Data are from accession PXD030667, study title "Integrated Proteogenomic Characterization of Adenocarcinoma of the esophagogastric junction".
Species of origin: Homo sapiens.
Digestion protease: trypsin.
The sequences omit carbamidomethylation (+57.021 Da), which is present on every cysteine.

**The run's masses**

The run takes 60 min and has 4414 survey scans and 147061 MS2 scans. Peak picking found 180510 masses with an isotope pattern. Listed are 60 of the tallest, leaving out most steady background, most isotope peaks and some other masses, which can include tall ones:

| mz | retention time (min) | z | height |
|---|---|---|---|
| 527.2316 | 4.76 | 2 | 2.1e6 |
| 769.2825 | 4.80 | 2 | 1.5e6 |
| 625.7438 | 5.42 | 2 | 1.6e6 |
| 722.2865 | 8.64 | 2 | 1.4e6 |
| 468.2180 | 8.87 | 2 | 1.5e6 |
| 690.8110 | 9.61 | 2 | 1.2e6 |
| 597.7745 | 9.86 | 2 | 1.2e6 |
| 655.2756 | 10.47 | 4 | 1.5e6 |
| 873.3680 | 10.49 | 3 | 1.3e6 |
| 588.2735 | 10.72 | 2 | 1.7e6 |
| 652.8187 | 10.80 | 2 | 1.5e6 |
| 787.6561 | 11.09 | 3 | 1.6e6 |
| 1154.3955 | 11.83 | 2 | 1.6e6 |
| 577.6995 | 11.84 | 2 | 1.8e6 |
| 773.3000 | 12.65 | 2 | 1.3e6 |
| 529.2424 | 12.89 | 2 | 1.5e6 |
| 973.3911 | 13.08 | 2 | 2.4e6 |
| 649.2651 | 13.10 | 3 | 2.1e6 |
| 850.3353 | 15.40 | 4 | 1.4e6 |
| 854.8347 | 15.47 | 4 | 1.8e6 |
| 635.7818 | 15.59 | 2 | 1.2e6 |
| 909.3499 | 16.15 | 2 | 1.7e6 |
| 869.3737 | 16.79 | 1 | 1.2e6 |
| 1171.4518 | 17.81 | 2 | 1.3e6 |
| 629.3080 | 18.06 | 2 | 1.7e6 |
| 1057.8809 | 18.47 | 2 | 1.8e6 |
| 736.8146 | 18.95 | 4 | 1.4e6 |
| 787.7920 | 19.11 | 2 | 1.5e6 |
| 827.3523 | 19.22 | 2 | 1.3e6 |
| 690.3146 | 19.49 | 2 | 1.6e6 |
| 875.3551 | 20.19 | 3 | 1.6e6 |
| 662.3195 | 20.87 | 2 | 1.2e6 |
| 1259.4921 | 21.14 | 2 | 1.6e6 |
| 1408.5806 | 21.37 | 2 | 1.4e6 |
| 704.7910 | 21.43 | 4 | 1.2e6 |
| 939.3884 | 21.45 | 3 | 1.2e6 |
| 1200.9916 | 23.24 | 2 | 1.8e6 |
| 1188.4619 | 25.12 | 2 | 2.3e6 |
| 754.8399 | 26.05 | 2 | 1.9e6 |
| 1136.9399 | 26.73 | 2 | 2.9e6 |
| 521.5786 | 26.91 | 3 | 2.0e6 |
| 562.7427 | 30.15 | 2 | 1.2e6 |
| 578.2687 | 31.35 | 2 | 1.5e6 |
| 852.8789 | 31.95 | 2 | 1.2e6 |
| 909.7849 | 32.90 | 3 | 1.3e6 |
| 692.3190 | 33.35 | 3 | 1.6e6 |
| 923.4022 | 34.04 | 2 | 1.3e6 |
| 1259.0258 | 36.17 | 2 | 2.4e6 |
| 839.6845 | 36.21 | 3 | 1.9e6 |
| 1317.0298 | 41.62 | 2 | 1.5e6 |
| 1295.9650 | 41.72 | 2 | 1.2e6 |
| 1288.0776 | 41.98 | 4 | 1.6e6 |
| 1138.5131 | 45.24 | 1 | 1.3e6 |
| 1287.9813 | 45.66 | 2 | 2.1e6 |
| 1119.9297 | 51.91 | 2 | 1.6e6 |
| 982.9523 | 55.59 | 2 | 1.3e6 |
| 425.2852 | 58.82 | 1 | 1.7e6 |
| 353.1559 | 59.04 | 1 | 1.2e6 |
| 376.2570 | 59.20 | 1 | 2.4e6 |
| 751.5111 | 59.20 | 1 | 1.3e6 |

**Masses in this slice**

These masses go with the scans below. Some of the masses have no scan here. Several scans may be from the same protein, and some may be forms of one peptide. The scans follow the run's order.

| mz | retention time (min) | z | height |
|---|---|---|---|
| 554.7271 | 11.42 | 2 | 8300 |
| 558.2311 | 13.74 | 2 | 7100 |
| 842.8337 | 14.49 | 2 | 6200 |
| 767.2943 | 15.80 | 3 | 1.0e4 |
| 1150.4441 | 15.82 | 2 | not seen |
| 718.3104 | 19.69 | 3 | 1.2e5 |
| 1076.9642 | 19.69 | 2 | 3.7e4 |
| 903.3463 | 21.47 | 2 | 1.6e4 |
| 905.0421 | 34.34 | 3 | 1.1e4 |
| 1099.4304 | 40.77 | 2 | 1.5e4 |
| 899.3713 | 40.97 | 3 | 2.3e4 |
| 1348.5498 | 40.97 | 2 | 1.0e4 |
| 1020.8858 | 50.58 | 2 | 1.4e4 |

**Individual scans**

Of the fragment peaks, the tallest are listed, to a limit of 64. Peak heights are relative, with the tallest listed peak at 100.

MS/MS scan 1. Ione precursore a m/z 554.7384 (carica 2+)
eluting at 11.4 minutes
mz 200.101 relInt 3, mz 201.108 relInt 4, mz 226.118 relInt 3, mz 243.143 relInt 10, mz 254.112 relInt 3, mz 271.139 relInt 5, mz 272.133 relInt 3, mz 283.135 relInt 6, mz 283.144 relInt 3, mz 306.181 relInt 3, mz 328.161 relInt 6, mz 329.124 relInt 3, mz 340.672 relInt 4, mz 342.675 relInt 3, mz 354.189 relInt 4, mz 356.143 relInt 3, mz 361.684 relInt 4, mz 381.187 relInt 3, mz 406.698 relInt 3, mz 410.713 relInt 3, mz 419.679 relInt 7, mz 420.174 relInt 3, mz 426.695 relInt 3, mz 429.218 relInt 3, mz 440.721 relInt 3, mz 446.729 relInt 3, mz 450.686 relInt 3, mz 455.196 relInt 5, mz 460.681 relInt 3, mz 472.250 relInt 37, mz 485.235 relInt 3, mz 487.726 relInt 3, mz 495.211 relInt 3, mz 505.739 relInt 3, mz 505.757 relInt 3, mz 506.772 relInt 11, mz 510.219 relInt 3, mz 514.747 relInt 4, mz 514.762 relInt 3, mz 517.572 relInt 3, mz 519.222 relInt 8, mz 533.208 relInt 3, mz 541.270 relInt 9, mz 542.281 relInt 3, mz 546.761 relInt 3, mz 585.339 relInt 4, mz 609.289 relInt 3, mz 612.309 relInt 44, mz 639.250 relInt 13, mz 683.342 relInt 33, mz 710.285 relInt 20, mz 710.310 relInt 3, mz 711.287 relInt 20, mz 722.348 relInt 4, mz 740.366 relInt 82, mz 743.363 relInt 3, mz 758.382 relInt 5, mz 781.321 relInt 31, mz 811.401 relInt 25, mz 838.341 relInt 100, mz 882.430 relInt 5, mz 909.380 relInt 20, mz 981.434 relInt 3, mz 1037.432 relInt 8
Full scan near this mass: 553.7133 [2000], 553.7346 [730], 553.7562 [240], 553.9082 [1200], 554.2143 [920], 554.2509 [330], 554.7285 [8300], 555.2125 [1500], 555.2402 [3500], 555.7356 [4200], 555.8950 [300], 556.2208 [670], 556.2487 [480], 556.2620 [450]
Possible sequences:
1) AGAAGAAS(+79.97)PEAR: confident
Annotated peaks: b3 200.101 | a4 243.143 | b4 271.139 | b5 328.161 | b6-H2O 381.187 | y8^2 419.679 | y9^2 455.196 | y4 472.250 | precursor-H3PO4^2 505.757 | y11-H2O^2 510.219 | y11^2 519.222 | y5-H3PO4 541.270 | y6-H3PO4 612.309 | y5 639.250 | y7-H3PO4 683.342 | y6 710.285 | y8-H3PO4 740.366 | y7 781.321 | y9-H3PO4 811.401 | y8 838.341 | y10-H3PO4 882.430 | y9 909.380 | y11 1037.432

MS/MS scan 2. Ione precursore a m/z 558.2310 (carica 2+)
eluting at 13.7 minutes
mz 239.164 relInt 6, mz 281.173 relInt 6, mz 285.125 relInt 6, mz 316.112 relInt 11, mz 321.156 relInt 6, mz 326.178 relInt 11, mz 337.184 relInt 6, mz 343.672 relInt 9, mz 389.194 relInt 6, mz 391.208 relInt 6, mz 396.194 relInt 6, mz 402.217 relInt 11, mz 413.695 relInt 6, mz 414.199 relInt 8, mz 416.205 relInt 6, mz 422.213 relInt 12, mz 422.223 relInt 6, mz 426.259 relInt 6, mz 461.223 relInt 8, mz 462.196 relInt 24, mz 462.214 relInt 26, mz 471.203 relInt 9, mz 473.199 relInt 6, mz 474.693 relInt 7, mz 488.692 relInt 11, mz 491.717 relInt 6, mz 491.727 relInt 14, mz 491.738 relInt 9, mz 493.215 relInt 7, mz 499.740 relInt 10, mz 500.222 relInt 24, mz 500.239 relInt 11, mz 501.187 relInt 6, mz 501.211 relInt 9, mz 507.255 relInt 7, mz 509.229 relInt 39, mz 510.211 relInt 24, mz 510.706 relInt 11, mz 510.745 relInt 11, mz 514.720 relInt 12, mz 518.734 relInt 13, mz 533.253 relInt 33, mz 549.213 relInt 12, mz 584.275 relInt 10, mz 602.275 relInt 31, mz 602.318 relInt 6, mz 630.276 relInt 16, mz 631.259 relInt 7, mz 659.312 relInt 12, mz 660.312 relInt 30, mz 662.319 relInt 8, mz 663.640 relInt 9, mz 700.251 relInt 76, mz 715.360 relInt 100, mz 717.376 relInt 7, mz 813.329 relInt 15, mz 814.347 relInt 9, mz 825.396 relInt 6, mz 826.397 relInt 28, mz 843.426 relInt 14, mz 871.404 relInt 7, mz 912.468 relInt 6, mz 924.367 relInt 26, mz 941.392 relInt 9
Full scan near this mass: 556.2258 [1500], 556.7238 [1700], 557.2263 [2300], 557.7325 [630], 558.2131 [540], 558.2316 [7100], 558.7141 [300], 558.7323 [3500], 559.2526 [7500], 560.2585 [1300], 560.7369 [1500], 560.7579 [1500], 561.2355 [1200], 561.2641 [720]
Possible sequences:
1) SSQIS(+79.97)AGEEK: confident
Annotated peaks: int. GEE 316.112 | b4 416.205 | y8-H3PO4^2 422.213 | y8-H2O^2 462.196 | y4 462.214 | y8^2 471.203 | y9^2 514.720 | y5 533.253 | y6-H3PO4 602.275 | y6 700.251 | y7-H3PO4 715.360 | y7 813.329 | y8-H3PO4 843.426 | y8-NH3 924.367 | y8 941.392

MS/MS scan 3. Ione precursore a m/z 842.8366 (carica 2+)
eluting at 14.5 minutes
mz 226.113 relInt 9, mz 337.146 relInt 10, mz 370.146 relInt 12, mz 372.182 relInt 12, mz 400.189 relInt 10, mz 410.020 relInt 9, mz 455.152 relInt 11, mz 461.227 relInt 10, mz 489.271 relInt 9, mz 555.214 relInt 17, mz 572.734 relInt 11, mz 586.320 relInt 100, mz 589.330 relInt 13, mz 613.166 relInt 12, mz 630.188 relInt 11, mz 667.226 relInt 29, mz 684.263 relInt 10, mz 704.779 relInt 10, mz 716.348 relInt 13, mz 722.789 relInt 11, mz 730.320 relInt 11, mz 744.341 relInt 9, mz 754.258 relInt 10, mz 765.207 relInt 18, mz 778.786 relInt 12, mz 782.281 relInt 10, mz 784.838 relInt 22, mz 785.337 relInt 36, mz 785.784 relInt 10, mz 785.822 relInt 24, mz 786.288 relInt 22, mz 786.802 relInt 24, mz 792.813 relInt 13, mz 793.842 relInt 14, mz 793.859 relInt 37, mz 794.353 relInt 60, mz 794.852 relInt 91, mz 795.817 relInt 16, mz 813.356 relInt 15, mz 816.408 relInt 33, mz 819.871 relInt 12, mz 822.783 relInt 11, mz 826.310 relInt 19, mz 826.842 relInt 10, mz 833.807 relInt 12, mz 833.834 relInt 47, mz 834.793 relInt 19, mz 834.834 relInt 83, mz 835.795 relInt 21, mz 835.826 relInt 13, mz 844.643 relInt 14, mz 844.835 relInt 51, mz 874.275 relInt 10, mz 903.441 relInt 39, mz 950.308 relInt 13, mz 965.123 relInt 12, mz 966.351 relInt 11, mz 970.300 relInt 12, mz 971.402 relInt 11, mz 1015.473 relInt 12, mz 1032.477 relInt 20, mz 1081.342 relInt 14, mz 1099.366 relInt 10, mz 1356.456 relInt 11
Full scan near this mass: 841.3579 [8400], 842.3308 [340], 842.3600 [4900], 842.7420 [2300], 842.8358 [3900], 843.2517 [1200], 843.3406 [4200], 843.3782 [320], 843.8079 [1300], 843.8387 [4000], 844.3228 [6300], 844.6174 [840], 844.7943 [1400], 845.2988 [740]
Possible sequences:
1) QS(+79.97)GDGQESTEPVENK: probable
Annotated peaks: y3-H2O 372.182 | y7-NH3^2 400.189 | y4 489.271 | b6-H3PO4 555.214 | y5 586.320 | b7-H3PO4 684.263 | b7-NH3 765.207 | precursor-H3PO4^2 793.842 | y7 816.408 | precursor-H2O^2 833.834 | y8 903.441 | b9 970.300 | y9-NH3 1015.473 | y9 1032.477 | b10-H2O 1081.342 | b10 1099.366

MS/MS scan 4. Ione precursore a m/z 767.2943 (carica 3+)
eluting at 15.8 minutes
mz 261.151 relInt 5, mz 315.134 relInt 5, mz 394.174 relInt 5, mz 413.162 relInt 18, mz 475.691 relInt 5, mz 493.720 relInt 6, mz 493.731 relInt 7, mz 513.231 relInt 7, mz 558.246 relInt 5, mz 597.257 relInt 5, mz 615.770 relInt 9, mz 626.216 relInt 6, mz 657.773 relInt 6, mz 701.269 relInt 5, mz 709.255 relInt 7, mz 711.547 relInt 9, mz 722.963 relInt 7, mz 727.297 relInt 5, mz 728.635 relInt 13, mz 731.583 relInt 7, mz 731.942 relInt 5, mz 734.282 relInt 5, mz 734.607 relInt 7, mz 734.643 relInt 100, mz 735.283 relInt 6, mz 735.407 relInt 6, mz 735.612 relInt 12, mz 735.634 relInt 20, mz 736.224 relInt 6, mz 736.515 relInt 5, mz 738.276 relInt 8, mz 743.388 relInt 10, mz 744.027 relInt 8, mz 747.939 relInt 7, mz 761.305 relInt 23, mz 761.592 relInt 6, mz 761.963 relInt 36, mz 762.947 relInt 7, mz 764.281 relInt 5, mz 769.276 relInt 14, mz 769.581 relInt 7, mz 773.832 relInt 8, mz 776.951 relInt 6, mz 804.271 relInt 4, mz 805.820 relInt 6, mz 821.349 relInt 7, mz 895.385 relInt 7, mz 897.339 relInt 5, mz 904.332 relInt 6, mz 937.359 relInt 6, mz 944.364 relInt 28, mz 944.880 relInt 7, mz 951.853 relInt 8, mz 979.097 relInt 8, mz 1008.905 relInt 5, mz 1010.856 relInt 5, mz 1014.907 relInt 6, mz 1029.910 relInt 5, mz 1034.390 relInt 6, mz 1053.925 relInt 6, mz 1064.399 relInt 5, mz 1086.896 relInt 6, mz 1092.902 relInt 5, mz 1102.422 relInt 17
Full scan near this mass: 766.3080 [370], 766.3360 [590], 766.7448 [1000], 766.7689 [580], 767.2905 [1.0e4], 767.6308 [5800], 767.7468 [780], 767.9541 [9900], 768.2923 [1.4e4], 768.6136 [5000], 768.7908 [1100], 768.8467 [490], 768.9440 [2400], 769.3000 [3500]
Possible sequences:
1) PGEEPSEYT(+79.97)DEEDTKDHNK: possible
2) PGEEPSEY(+79.97)TDEEDTKDHNK: unlikely
3) PGEEPS(+79.97)EYTDEEDTKDHNK: unlikely
Positional isomers that this scan does not fully resolve.
Annotated peaks under the best match: y2 261.151 | b4 413.162 | y8^2 493.731 | y4 513.231 | y9^2 558.246 | b6 597.257 | y10^2 615.770 | precursor-H3PO4^3 734.643 | precursor-H2O^3 761.305 | y15-H3PO4^2 895.385 | y15^2 944.364 | b16^2 951.853 | y16^2 1008.905 | y17-H2O^2 1064.399 | y18-H2O^2 1092.902

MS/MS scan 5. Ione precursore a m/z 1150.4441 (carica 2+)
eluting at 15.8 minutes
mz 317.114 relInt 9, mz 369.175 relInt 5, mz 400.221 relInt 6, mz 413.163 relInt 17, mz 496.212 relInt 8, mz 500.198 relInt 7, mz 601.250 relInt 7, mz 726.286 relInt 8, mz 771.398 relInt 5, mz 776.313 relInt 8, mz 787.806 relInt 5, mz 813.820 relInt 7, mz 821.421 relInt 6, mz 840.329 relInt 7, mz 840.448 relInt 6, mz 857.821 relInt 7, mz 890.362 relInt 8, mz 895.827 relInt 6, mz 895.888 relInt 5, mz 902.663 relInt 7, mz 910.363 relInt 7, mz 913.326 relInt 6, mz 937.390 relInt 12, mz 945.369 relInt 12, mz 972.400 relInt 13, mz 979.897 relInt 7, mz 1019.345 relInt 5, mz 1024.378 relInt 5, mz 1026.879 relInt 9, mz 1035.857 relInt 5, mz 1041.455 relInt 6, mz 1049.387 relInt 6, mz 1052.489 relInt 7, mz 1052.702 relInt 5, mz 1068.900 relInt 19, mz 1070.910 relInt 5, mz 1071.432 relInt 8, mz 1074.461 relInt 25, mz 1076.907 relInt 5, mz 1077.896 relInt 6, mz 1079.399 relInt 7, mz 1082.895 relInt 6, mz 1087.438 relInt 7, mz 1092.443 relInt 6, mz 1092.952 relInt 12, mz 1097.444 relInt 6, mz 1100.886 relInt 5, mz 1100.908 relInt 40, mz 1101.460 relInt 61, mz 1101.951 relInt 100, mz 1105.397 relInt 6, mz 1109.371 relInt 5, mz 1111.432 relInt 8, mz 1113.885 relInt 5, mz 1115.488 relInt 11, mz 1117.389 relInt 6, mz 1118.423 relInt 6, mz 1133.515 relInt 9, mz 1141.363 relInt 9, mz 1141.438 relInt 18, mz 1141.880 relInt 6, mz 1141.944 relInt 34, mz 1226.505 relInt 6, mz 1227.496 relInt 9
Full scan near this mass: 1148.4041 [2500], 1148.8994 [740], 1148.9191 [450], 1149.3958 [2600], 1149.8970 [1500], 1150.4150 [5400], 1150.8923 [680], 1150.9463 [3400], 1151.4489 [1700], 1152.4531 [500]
Possible sequences:
1) PGEEPSEYT(+79.97)DEEDTKDHNK: unlikely
Annotated peaks: b4 413.163 | y4-NH3 496.212 | b7 726.286 | y12^2 787.806 | y14^2 895.827 | b9-H3PO4 972.400 | precursor-H3PO4^2 1101.460 | y9 1115.488 | precursor-H2O^2 1141.438 | precursor-NH3^2 1141.944

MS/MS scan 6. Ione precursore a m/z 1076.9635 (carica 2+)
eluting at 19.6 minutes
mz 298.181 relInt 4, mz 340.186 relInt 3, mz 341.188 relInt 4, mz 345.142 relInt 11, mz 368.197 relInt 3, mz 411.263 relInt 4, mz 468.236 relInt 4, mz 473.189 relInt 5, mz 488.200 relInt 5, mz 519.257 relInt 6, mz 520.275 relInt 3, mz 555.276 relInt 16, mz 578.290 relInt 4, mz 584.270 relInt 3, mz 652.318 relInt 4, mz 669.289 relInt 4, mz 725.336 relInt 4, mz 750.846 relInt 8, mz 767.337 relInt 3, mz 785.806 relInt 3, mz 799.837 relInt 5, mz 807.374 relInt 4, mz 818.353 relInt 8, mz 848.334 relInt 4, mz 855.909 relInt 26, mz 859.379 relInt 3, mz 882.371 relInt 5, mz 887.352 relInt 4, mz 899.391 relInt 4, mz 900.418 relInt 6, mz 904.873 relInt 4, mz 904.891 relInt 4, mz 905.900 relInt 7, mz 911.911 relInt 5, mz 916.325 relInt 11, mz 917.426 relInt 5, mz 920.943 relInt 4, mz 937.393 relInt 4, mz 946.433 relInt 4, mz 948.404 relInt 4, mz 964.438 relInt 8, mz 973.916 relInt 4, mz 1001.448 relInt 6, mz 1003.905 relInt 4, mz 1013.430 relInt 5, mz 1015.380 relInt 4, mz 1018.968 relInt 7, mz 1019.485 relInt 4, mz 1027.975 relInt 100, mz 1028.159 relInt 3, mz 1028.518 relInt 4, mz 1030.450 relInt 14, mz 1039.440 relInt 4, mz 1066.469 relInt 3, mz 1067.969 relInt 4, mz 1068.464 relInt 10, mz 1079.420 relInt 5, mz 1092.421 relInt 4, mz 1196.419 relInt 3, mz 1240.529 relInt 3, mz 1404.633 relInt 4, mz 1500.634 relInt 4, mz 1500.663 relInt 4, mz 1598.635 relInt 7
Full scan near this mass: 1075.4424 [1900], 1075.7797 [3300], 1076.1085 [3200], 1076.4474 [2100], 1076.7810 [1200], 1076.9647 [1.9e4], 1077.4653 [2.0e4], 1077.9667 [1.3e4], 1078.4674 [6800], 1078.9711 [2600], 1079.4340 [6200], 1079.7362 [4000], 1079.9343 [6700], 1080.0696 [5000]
Possible sequences:
1) SQEPIPDDQKVS(+79.97)DDDKEK: probable
Annotated peaks: int. EPI 340.186 | b3 345.142 | b5 555.276 | b6 652.318 | y13-H3PO4^2 750.846 | b7 767.337 | y13^2 799.837 | y14-H3PO4^2 807.374 | y7-H3PO4 818.353 | y15-H3PO4^2 855.909 | b8 882.371 | y15^2 904.891 | y7 916.325 | y8-H3PO4 917.426 | b17^2 1003.905 | y8 1015.380 | precursor-H3PO4^2 1027.975 | precursor-H2O^2 1067.969 | precursor-NH3^2 1068.464 | y13-H3PO4 1500.663 | y13 1598.635

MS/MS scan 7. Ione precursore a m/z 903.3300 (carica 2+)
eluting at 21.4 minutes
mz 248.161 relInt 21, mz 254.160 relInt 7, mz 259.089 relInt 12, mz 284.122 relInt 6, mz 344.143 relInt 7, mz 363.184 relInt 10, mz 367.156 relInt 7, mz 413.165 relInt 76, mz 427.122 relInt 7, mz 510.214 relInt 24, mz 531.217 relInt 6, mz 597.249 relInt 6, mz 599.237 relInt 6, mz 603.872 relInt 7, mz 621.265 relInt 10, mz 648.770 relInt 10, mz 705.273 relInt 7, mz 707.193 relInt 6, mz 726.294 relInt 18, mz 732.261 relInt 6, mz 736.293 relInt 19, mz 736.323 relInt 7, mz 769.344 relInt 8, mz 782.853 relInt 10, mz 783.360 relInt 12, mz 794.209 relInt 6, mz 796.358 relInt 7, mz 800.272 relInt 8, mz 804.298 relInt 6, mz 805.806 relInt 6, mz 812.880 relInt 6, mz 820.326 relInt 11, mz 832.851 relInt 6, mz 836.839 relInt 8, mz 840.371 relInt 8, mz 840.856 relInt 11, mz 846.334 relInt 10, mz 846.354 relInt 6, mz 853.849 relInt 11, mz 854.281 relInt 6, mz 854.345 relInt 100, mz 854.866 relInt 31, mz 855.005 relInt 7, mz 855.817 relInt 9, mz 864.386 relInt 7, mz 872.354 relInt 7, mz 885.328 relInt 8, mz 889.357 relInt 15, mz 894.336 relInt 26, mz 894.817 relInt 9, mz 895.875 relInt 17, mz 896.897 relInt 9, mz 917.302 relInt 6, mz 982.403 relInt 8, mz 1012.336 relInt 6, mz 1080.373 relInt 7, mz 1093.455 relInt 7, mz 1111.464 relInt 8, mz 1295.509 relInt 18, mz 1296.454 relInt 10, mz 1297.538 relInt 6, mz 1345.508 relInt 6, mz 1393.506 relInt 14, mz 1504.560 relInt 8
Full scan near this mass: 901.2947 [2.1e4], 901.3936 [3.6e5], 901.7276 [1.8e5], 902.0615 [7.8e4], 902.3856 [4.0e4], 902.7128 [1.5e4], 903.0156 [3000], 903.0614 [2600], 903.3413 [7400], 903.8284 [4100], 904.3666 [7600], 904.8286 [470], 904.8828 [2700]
Possible sequences:
1) PGEEPSEYT(+79.97)DEEDTK: confident
Annotated peaks: y2 248.161 | int. EE 259.089 | b3 284.122 | y3 363.184 | b4 413.165 | b5 510.214 | b6 597.249 | y5 621.265 | b7 726.294 | y6 736.293 | y14-H3PO4^2 805.806 | precursor-H3PO4^2 854.345 | b8 889.357 | precursor-H2O^2 894.336 | precursor-NH3^2 894.817 | y7 917.302 | y8-H3PO4 982.403 | y8 1080.373 | y9-H3PO4 1111.464 | y11-H3PO4 1295.509 | y10 1296.454 | b12-H3PO4 1345.508 | y11 1393.506 | y12-H2O 1504.560

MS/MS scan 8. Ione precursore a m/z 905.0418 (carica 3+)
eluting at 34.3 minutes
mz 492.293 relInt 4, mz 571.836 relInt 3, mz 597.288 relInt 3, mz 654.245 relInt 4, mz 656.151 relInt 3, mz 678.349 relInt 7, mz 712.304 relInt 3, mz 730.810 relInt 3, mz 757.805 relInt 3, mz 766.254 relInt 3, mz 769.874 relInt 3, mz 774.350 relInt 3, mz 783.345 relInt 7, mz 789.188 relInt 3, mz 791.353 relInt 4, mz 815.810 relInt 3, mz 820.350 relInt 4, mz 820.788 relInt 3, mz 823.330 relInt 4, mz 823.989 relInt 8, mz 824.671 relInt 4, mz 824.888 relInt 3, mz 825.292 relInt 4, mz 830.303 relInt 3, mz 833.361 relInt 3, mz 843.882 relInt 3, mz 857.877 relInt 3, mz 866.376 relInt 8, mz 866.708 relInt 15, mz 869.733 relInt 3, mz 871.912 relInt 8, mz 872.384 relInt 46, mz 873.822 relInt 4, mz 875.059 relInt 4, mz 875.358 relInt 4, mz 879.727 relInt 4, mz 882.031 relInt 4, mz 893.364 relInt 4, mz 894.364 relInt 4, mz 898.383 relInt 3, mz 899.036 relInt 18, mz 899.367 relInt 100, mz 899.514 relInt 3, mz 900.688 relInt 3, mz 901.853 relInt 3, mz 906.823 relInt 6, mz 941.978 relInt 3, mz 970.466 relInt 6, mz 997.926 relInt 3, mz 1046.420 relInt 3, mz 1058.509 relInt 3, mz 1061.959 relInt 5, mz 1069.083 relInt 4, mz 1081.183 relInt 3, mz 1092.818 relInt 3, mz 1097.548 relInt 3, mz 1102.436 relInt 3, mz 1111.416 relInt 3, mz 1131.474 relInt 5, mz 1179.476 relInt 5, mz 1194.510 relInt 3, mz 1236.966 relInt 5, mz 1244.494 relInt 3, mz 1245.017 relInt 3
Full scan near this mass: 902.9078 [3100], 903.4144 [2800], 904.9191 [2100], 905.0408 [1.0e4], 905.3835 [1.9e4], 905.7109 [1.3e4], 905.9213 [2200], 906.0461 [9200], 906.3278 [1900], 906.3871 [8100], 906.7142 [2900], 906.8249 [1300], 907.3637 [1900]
Possible sequences:
1) QVQHEES(+79.97)TEGEADHSGYAGELGFR: possible
2) QVQHEESTEGEADHS(+79.97)GYAGELGFR: unlikely
3) QVQHEEST(+79.97)EGEADHSGYAGELGFR: unlikely
Positional isomers that this scan does not fully resolve.
Annotated peaks under the best match: y4 492.293 | y11^2 597.288 | y6 678.349 | y15-H2O^2 774.350 | y15^2 783.345 | b7-H3PO4 820.350 | b14-NH3^2 820.788 | precursor-H3PO4^3 872.384 | y17^2 898.383 | precursor-H2O^3 899.036 | precursor-NH3^3 899.367 | b19-H3PO4^2 997.926 | y19^2 1046.420 | y20-H3PO4^2 1061.959 | b20-H2O^2 1102.436 | b20^2 1111.416 | y21^2 1179.476 | y22-H3PO4^2 1194.510

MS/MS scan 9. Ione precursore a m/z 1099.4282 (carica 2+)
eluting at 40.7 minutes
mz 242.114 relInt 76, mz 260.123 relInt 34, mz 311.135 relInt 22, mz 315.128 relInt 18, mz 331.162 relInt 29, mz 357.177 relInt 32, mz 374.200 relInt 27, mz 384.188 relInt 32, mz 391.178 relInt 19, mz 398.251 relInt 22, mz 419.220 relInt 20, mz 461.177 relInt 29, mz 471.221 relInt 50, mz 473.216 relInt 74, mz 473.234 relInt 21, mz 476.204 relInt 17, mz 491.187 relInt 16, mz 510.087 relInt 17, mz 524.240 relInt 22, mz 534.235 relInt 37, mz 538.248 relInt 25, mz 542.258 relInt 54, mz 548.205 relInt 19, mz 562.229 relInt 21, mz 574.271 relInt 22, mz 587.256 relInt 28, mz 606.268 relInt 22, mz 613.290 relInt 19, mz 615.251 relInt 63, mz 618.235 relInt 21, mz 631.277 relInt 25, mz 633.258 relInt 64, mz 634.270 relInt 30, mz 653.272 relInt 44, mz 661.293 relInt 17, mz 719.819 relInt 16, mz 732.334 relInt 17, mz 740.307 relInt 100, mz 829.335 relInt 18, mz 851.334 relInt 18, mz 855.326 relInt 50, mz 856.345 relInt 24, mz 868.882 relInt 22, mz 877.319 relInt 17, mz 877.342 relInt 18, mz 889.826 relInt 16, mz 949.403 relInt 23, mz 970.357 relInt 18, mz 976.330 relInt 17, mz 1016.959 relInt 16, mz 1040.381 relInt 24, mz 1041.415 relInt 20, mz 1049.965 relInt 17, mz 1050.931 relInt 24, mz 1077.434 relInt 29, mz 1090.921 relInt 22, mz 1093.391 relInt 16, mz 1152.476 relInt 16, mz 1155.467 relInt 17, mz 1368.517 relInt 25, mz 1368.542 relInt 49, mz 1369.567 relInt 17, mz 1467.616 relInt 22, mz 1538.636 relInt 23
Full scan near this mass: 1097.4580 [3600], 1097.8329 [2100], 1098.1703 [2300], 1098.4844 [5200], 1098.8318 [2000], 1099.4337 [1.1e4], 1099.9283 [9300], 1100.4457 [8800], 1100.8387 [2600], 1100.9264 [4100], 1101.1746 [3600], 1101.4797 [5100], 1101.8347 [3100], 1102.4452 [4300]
Possible sequences:
1) TSAAACAVTDLS(+79.97)DDSDFDEK: likely
2) TSAAACAVT(+79.97)DLSDDSDFDEK: unlikely
Positional isomers that this scan does not fully resolve.
Annotated peaks under the best match: b3-H2O 242.114 | b3 260.123 | b4 331.162 | b5-H2O 384.188 | y3 391.178 | a6 534.235 | y4 538.248 | b6 562.229 | b7-H2O 615.251 | b7 633.258 | y5 653.272 | b8 732.334 | y6 740.307 | y7 855.326 | y15-H2O^2 889.826 | y8 970.357 | y19-NH3^2 1040.381 | precursor-NH3^2 1090.921 | y10-H3PO4 1152.476 | y12-H3PO4 1368.542 | y13-H3PO4 1467.616 | y14-H3PO4 1538.636

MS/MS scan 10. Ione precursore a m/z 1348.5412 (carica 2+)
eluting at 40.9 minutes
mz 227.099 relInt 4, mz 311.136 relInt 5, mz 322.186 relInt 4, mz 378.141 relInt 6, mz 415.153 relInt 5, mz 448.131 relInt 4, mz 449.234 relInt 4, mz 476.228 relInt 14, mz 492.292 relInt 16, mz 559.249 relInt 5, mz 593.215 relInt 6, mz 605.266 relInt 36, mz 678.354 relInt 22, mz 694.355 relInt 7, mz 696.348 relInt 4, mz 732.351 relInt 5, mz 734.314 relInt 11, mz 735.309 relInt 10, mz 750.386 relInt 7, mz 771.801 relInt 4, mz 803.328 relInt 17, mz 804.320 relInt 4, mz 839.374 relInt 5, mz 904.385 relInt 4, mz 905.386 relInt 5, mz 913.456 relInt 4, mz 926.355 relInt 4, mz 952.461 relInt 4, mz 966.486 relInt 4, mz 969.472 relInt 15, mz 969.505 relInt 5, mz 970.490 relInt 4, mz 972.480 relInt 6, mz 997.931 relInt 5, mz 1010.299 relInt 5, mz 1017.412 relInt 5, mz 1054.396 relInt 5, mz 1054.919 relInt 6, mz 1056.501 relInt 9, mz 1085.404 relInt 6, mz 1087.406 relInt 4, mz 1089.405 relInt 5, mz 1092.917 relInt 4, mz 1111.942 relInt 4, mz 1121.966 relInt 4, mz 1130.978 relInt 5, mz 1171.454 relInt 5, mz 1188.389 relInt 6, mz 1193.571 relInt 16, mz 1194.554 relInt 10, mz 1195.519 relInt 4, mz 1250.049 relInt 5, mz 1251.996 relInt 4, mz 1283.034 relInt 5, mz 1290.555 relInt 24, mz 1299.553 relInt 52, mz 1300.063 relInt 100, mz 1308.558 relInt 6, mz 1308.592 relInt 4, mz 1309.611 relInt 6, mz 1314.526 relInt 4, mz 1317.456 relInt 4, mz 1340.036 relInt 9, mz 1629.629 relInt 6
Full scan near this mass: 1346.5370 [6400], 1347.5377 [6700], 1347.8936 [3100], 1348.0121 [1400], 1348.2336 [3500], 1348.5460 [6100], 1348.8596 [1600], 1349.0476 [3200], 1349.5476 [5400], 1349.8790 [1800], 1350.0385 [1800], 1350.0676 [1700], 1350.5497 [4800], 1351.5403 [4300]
Possible sequences:
1) (-17.03)-QVQHEES(+79.97)TEGEADHSGYAGELGFR: likely
2) (-17.03)-QVQHEEST(+79.97)EGEADHSGYAGELGFR: unlikely
Positional isomers that this scan does not fully resolve.
Annotated peaks under the best match: y2 322.186 | b4 476.228 | y4 492.292 | b5 605.266 | y6 678.354 | b6 734.314 | b14-H3PO4^2 771.801 | b7-H3PO4 803.328 | b8-H3PO4 904.385 | y9-NH3 952.461 | y9 969.472 | y10 1056.501 | y11 1193.571 | precursor-H3PO4^2 1299.553 | precursor-H3PO4^2 isotope 1300.063 | y12 1308.592 | b11 1317.456 | precursor-NH3^2 1340.036 | b15-H3PO4 1629.629

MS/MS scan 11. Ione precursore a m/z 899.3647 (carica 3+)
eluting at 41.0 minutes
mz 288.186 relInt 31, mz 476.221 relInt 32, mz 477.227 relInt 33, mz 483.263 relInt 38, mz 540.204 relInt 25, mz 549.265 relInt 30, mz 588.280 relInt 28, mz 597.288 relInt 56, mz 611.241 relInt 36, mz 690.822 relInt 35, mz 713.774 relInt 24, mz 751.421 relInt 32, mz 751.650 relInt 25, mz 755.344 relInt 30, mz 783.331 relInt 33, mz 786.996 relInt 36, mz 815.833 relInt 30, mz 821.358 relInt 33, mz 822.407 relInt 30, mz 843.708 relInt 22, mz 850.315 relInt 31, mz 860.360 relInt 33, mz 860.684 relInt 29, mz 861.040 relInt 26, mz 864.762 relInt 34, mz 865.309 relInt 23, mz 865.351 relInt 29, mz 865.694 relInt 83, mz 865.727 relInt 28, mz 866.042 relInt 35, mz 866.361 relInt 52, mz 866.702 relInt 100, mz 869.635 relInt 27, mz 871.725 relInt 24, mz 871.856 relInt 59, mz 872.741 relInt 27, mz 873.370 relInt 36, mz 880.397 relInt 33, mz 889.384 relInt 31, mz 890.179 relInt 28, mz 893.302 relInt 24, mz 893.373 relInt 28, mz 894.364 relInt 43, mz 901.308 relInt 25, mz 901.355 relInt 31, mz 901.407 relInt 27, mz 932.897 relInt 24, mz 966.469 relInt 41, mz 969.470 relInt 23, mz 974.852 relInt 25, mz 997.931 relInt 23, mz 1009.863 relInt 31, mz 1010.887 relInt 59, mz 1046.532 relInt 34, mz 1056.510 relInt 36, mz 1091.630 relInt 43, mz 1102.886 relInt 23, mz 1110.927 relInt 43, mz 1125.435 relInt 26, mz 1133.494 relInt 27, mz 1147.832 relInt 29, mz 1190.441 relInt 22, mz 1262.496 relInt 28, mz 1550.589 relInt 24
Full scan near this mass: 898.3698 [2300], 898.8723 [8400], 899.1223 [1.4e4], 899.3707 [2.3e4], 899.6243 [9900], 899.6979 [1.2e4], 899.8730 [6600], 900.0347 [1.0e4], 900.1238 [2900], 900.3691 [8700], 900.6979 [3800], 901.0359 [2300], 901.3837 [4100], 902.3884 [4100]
Possible sequences:
1) (-17.03)-QVQHEEST(+79.97)EGEADHSGYAGELGFR: possible
2) (-17.03)-QVQHEES(+79.97)TEGEADHSGYAGELGFR: unlikely
Positional isomers that this scan does not fully resolve.
Annotated peaks under the best match: b4 476.221 | y11-H2O^2 588.280 | y11^2 597.288 | y15^2 783.331 | b7 821.358 | precursor-H3PO4^3 866.702 | y17-H3PO4^2 889.384 | precursor-H2O^3 893.373 | y18-H3PO4^2 932.897 | y9 969.470 | b18^2 1009.863 | y10 1056.510 | b20^2 1102.886 | y20^2 1110.927

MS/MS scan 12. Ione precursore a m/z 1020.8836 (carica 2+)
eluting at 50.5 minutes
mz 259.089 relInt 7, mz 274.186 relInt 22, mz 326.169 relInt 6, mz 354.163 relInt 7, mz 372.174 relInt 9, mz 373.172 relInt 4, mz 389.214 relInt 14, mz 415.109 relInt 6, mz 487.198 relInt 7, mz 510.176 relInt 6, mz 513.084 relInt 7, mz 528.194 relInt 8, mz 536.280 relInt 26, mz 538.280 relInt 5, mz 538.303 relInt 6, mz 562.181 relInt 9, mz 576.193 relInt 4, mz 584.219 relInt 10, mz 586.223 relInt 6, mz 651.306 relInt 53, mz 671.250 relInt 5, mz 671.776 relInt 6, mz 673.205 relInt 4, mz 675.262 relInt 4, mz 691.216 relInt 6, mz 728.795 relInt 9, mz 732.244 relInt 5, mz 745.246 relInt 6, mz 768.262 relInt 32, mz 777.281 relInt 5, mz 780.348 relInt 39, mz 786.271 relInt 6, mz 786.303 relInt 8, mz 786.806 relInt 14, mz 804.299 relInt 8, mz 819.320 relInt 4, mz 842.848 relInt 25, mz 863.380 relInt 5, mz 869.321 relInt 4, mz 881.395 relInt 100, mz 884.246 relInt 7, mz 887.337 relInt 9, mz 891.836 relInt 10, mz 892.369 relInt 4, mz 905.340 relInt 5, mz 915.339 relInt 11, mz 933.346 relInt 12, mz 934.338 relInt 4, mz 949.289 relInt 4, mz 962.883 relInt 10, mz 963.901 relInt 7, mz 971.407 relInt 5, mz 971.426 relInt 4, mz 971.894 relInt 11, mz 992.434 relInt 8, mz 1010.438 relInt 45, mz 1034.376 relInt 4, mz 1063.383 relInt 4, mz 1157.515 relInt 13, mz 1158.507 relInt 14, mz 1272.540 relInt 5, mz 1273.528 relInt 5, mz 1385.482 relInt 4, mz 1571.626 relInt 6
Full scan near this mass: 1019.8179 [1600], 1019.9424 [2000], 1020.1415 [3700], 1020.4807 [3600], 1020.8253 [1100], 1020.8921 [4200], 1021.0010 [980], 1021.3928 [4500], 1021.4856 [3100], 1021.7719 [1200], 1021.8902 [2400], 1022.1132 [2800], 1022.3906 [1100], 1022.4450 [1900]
Possible sequences:
1) EELHYAS(+79.97)VVFDSNT(+79.97)NR: unlikely
2) EELHY(+79.97)ASVVFDSNT(+79.97)NR: unlikely
3) EELHYAS(+79.97)VVFDS(+79.97)NTNR: unlikely
4) EELHY(+79.97)ASVVFDS(+79.97)NTNR: unlikely
Positional isomers that this scan does not fully resolve.
Annotated peaks under the best match: b2 259.089 | b3-H2O 354.163 | b3 372.174 | y4 584.219 | y5 671.250 | y6-H2O 768.262 | y6 786.271 | y7-H2O 915.339 | y7 933.346 | b13 1571.626

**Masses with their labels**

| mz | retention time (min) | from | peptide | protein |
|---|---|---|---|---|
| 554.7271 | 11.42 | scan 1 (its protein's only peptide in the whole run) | AGAAGAAS(+79.97)PEAR | BNIP5 (rests on one peptide) |
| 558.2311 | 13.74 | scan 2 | SSQIS(+79.97)AGEEK | MTDH |
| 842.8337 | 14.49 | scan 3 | QS(+79.97)GDGQESTEPVENK | CASC3 |
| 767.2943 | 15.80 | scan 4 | PGEEPSEYT(+79.97)DEEDTKDHNK (site uncertain) | PGRMC2 |
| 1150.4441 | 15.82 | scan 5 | PGEEPSEYT(+79.97)DEEDTKDHNK (only a guess) | PGRMC2, if the peptide is right |
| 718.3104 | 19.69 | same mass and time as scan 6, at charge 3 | SQEPIPDDQKVS(+79.97)DDDKEK | MTDH |
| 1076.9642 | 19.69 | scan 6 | SQEPIPDDQKVS(+79.97)DDDKEK | MTDH |
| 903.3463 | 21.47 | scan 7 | PGEEPSEYT(+79.97)DEEDTK | PGRMC2 |
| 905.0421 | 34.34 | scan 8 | QVQHEES(+79.97)TEGEADHSGYAGELGFR (site uncertain) | UFD1 |
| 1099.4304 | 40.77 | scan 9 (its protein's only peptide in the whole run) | TSAAACAVTDLS(+79.97)DDSDFDEK (site uncertain) | UTP3 (rests on one peptide) |
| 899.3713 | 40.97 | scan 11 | (-17.03)-QVQHEEST(+79.97)EGEADHSGYAGELGFR (site uncertain) | UFD1 |
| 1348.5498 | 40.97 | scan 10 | (-17.03)-QVQHEES(+79.97)TEGEADHSGYAGELGFR (site uncertain) | UFD1 |
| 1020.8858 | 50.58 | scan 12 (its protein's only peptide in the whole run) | EELHYAS(+79.97)VVFDSNT(+79.97)NR (only a guess) | CD300A, if the peptide is right (rests on one peptide) |

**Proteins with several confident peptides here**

- Scans 2 and 6: 2 peptides of Protein LYRIC (MTDH, Q86UE4). These scans cover residues 294-303 and 415-432 of its 582 residues.
- Scans 4 and 7: 2 peptides of Membrane-associated progesterone receptor component 2 (PGRMC2, O15173). These scans cover residues 203-221 of its 223 residues. Scan 5 may belong here too.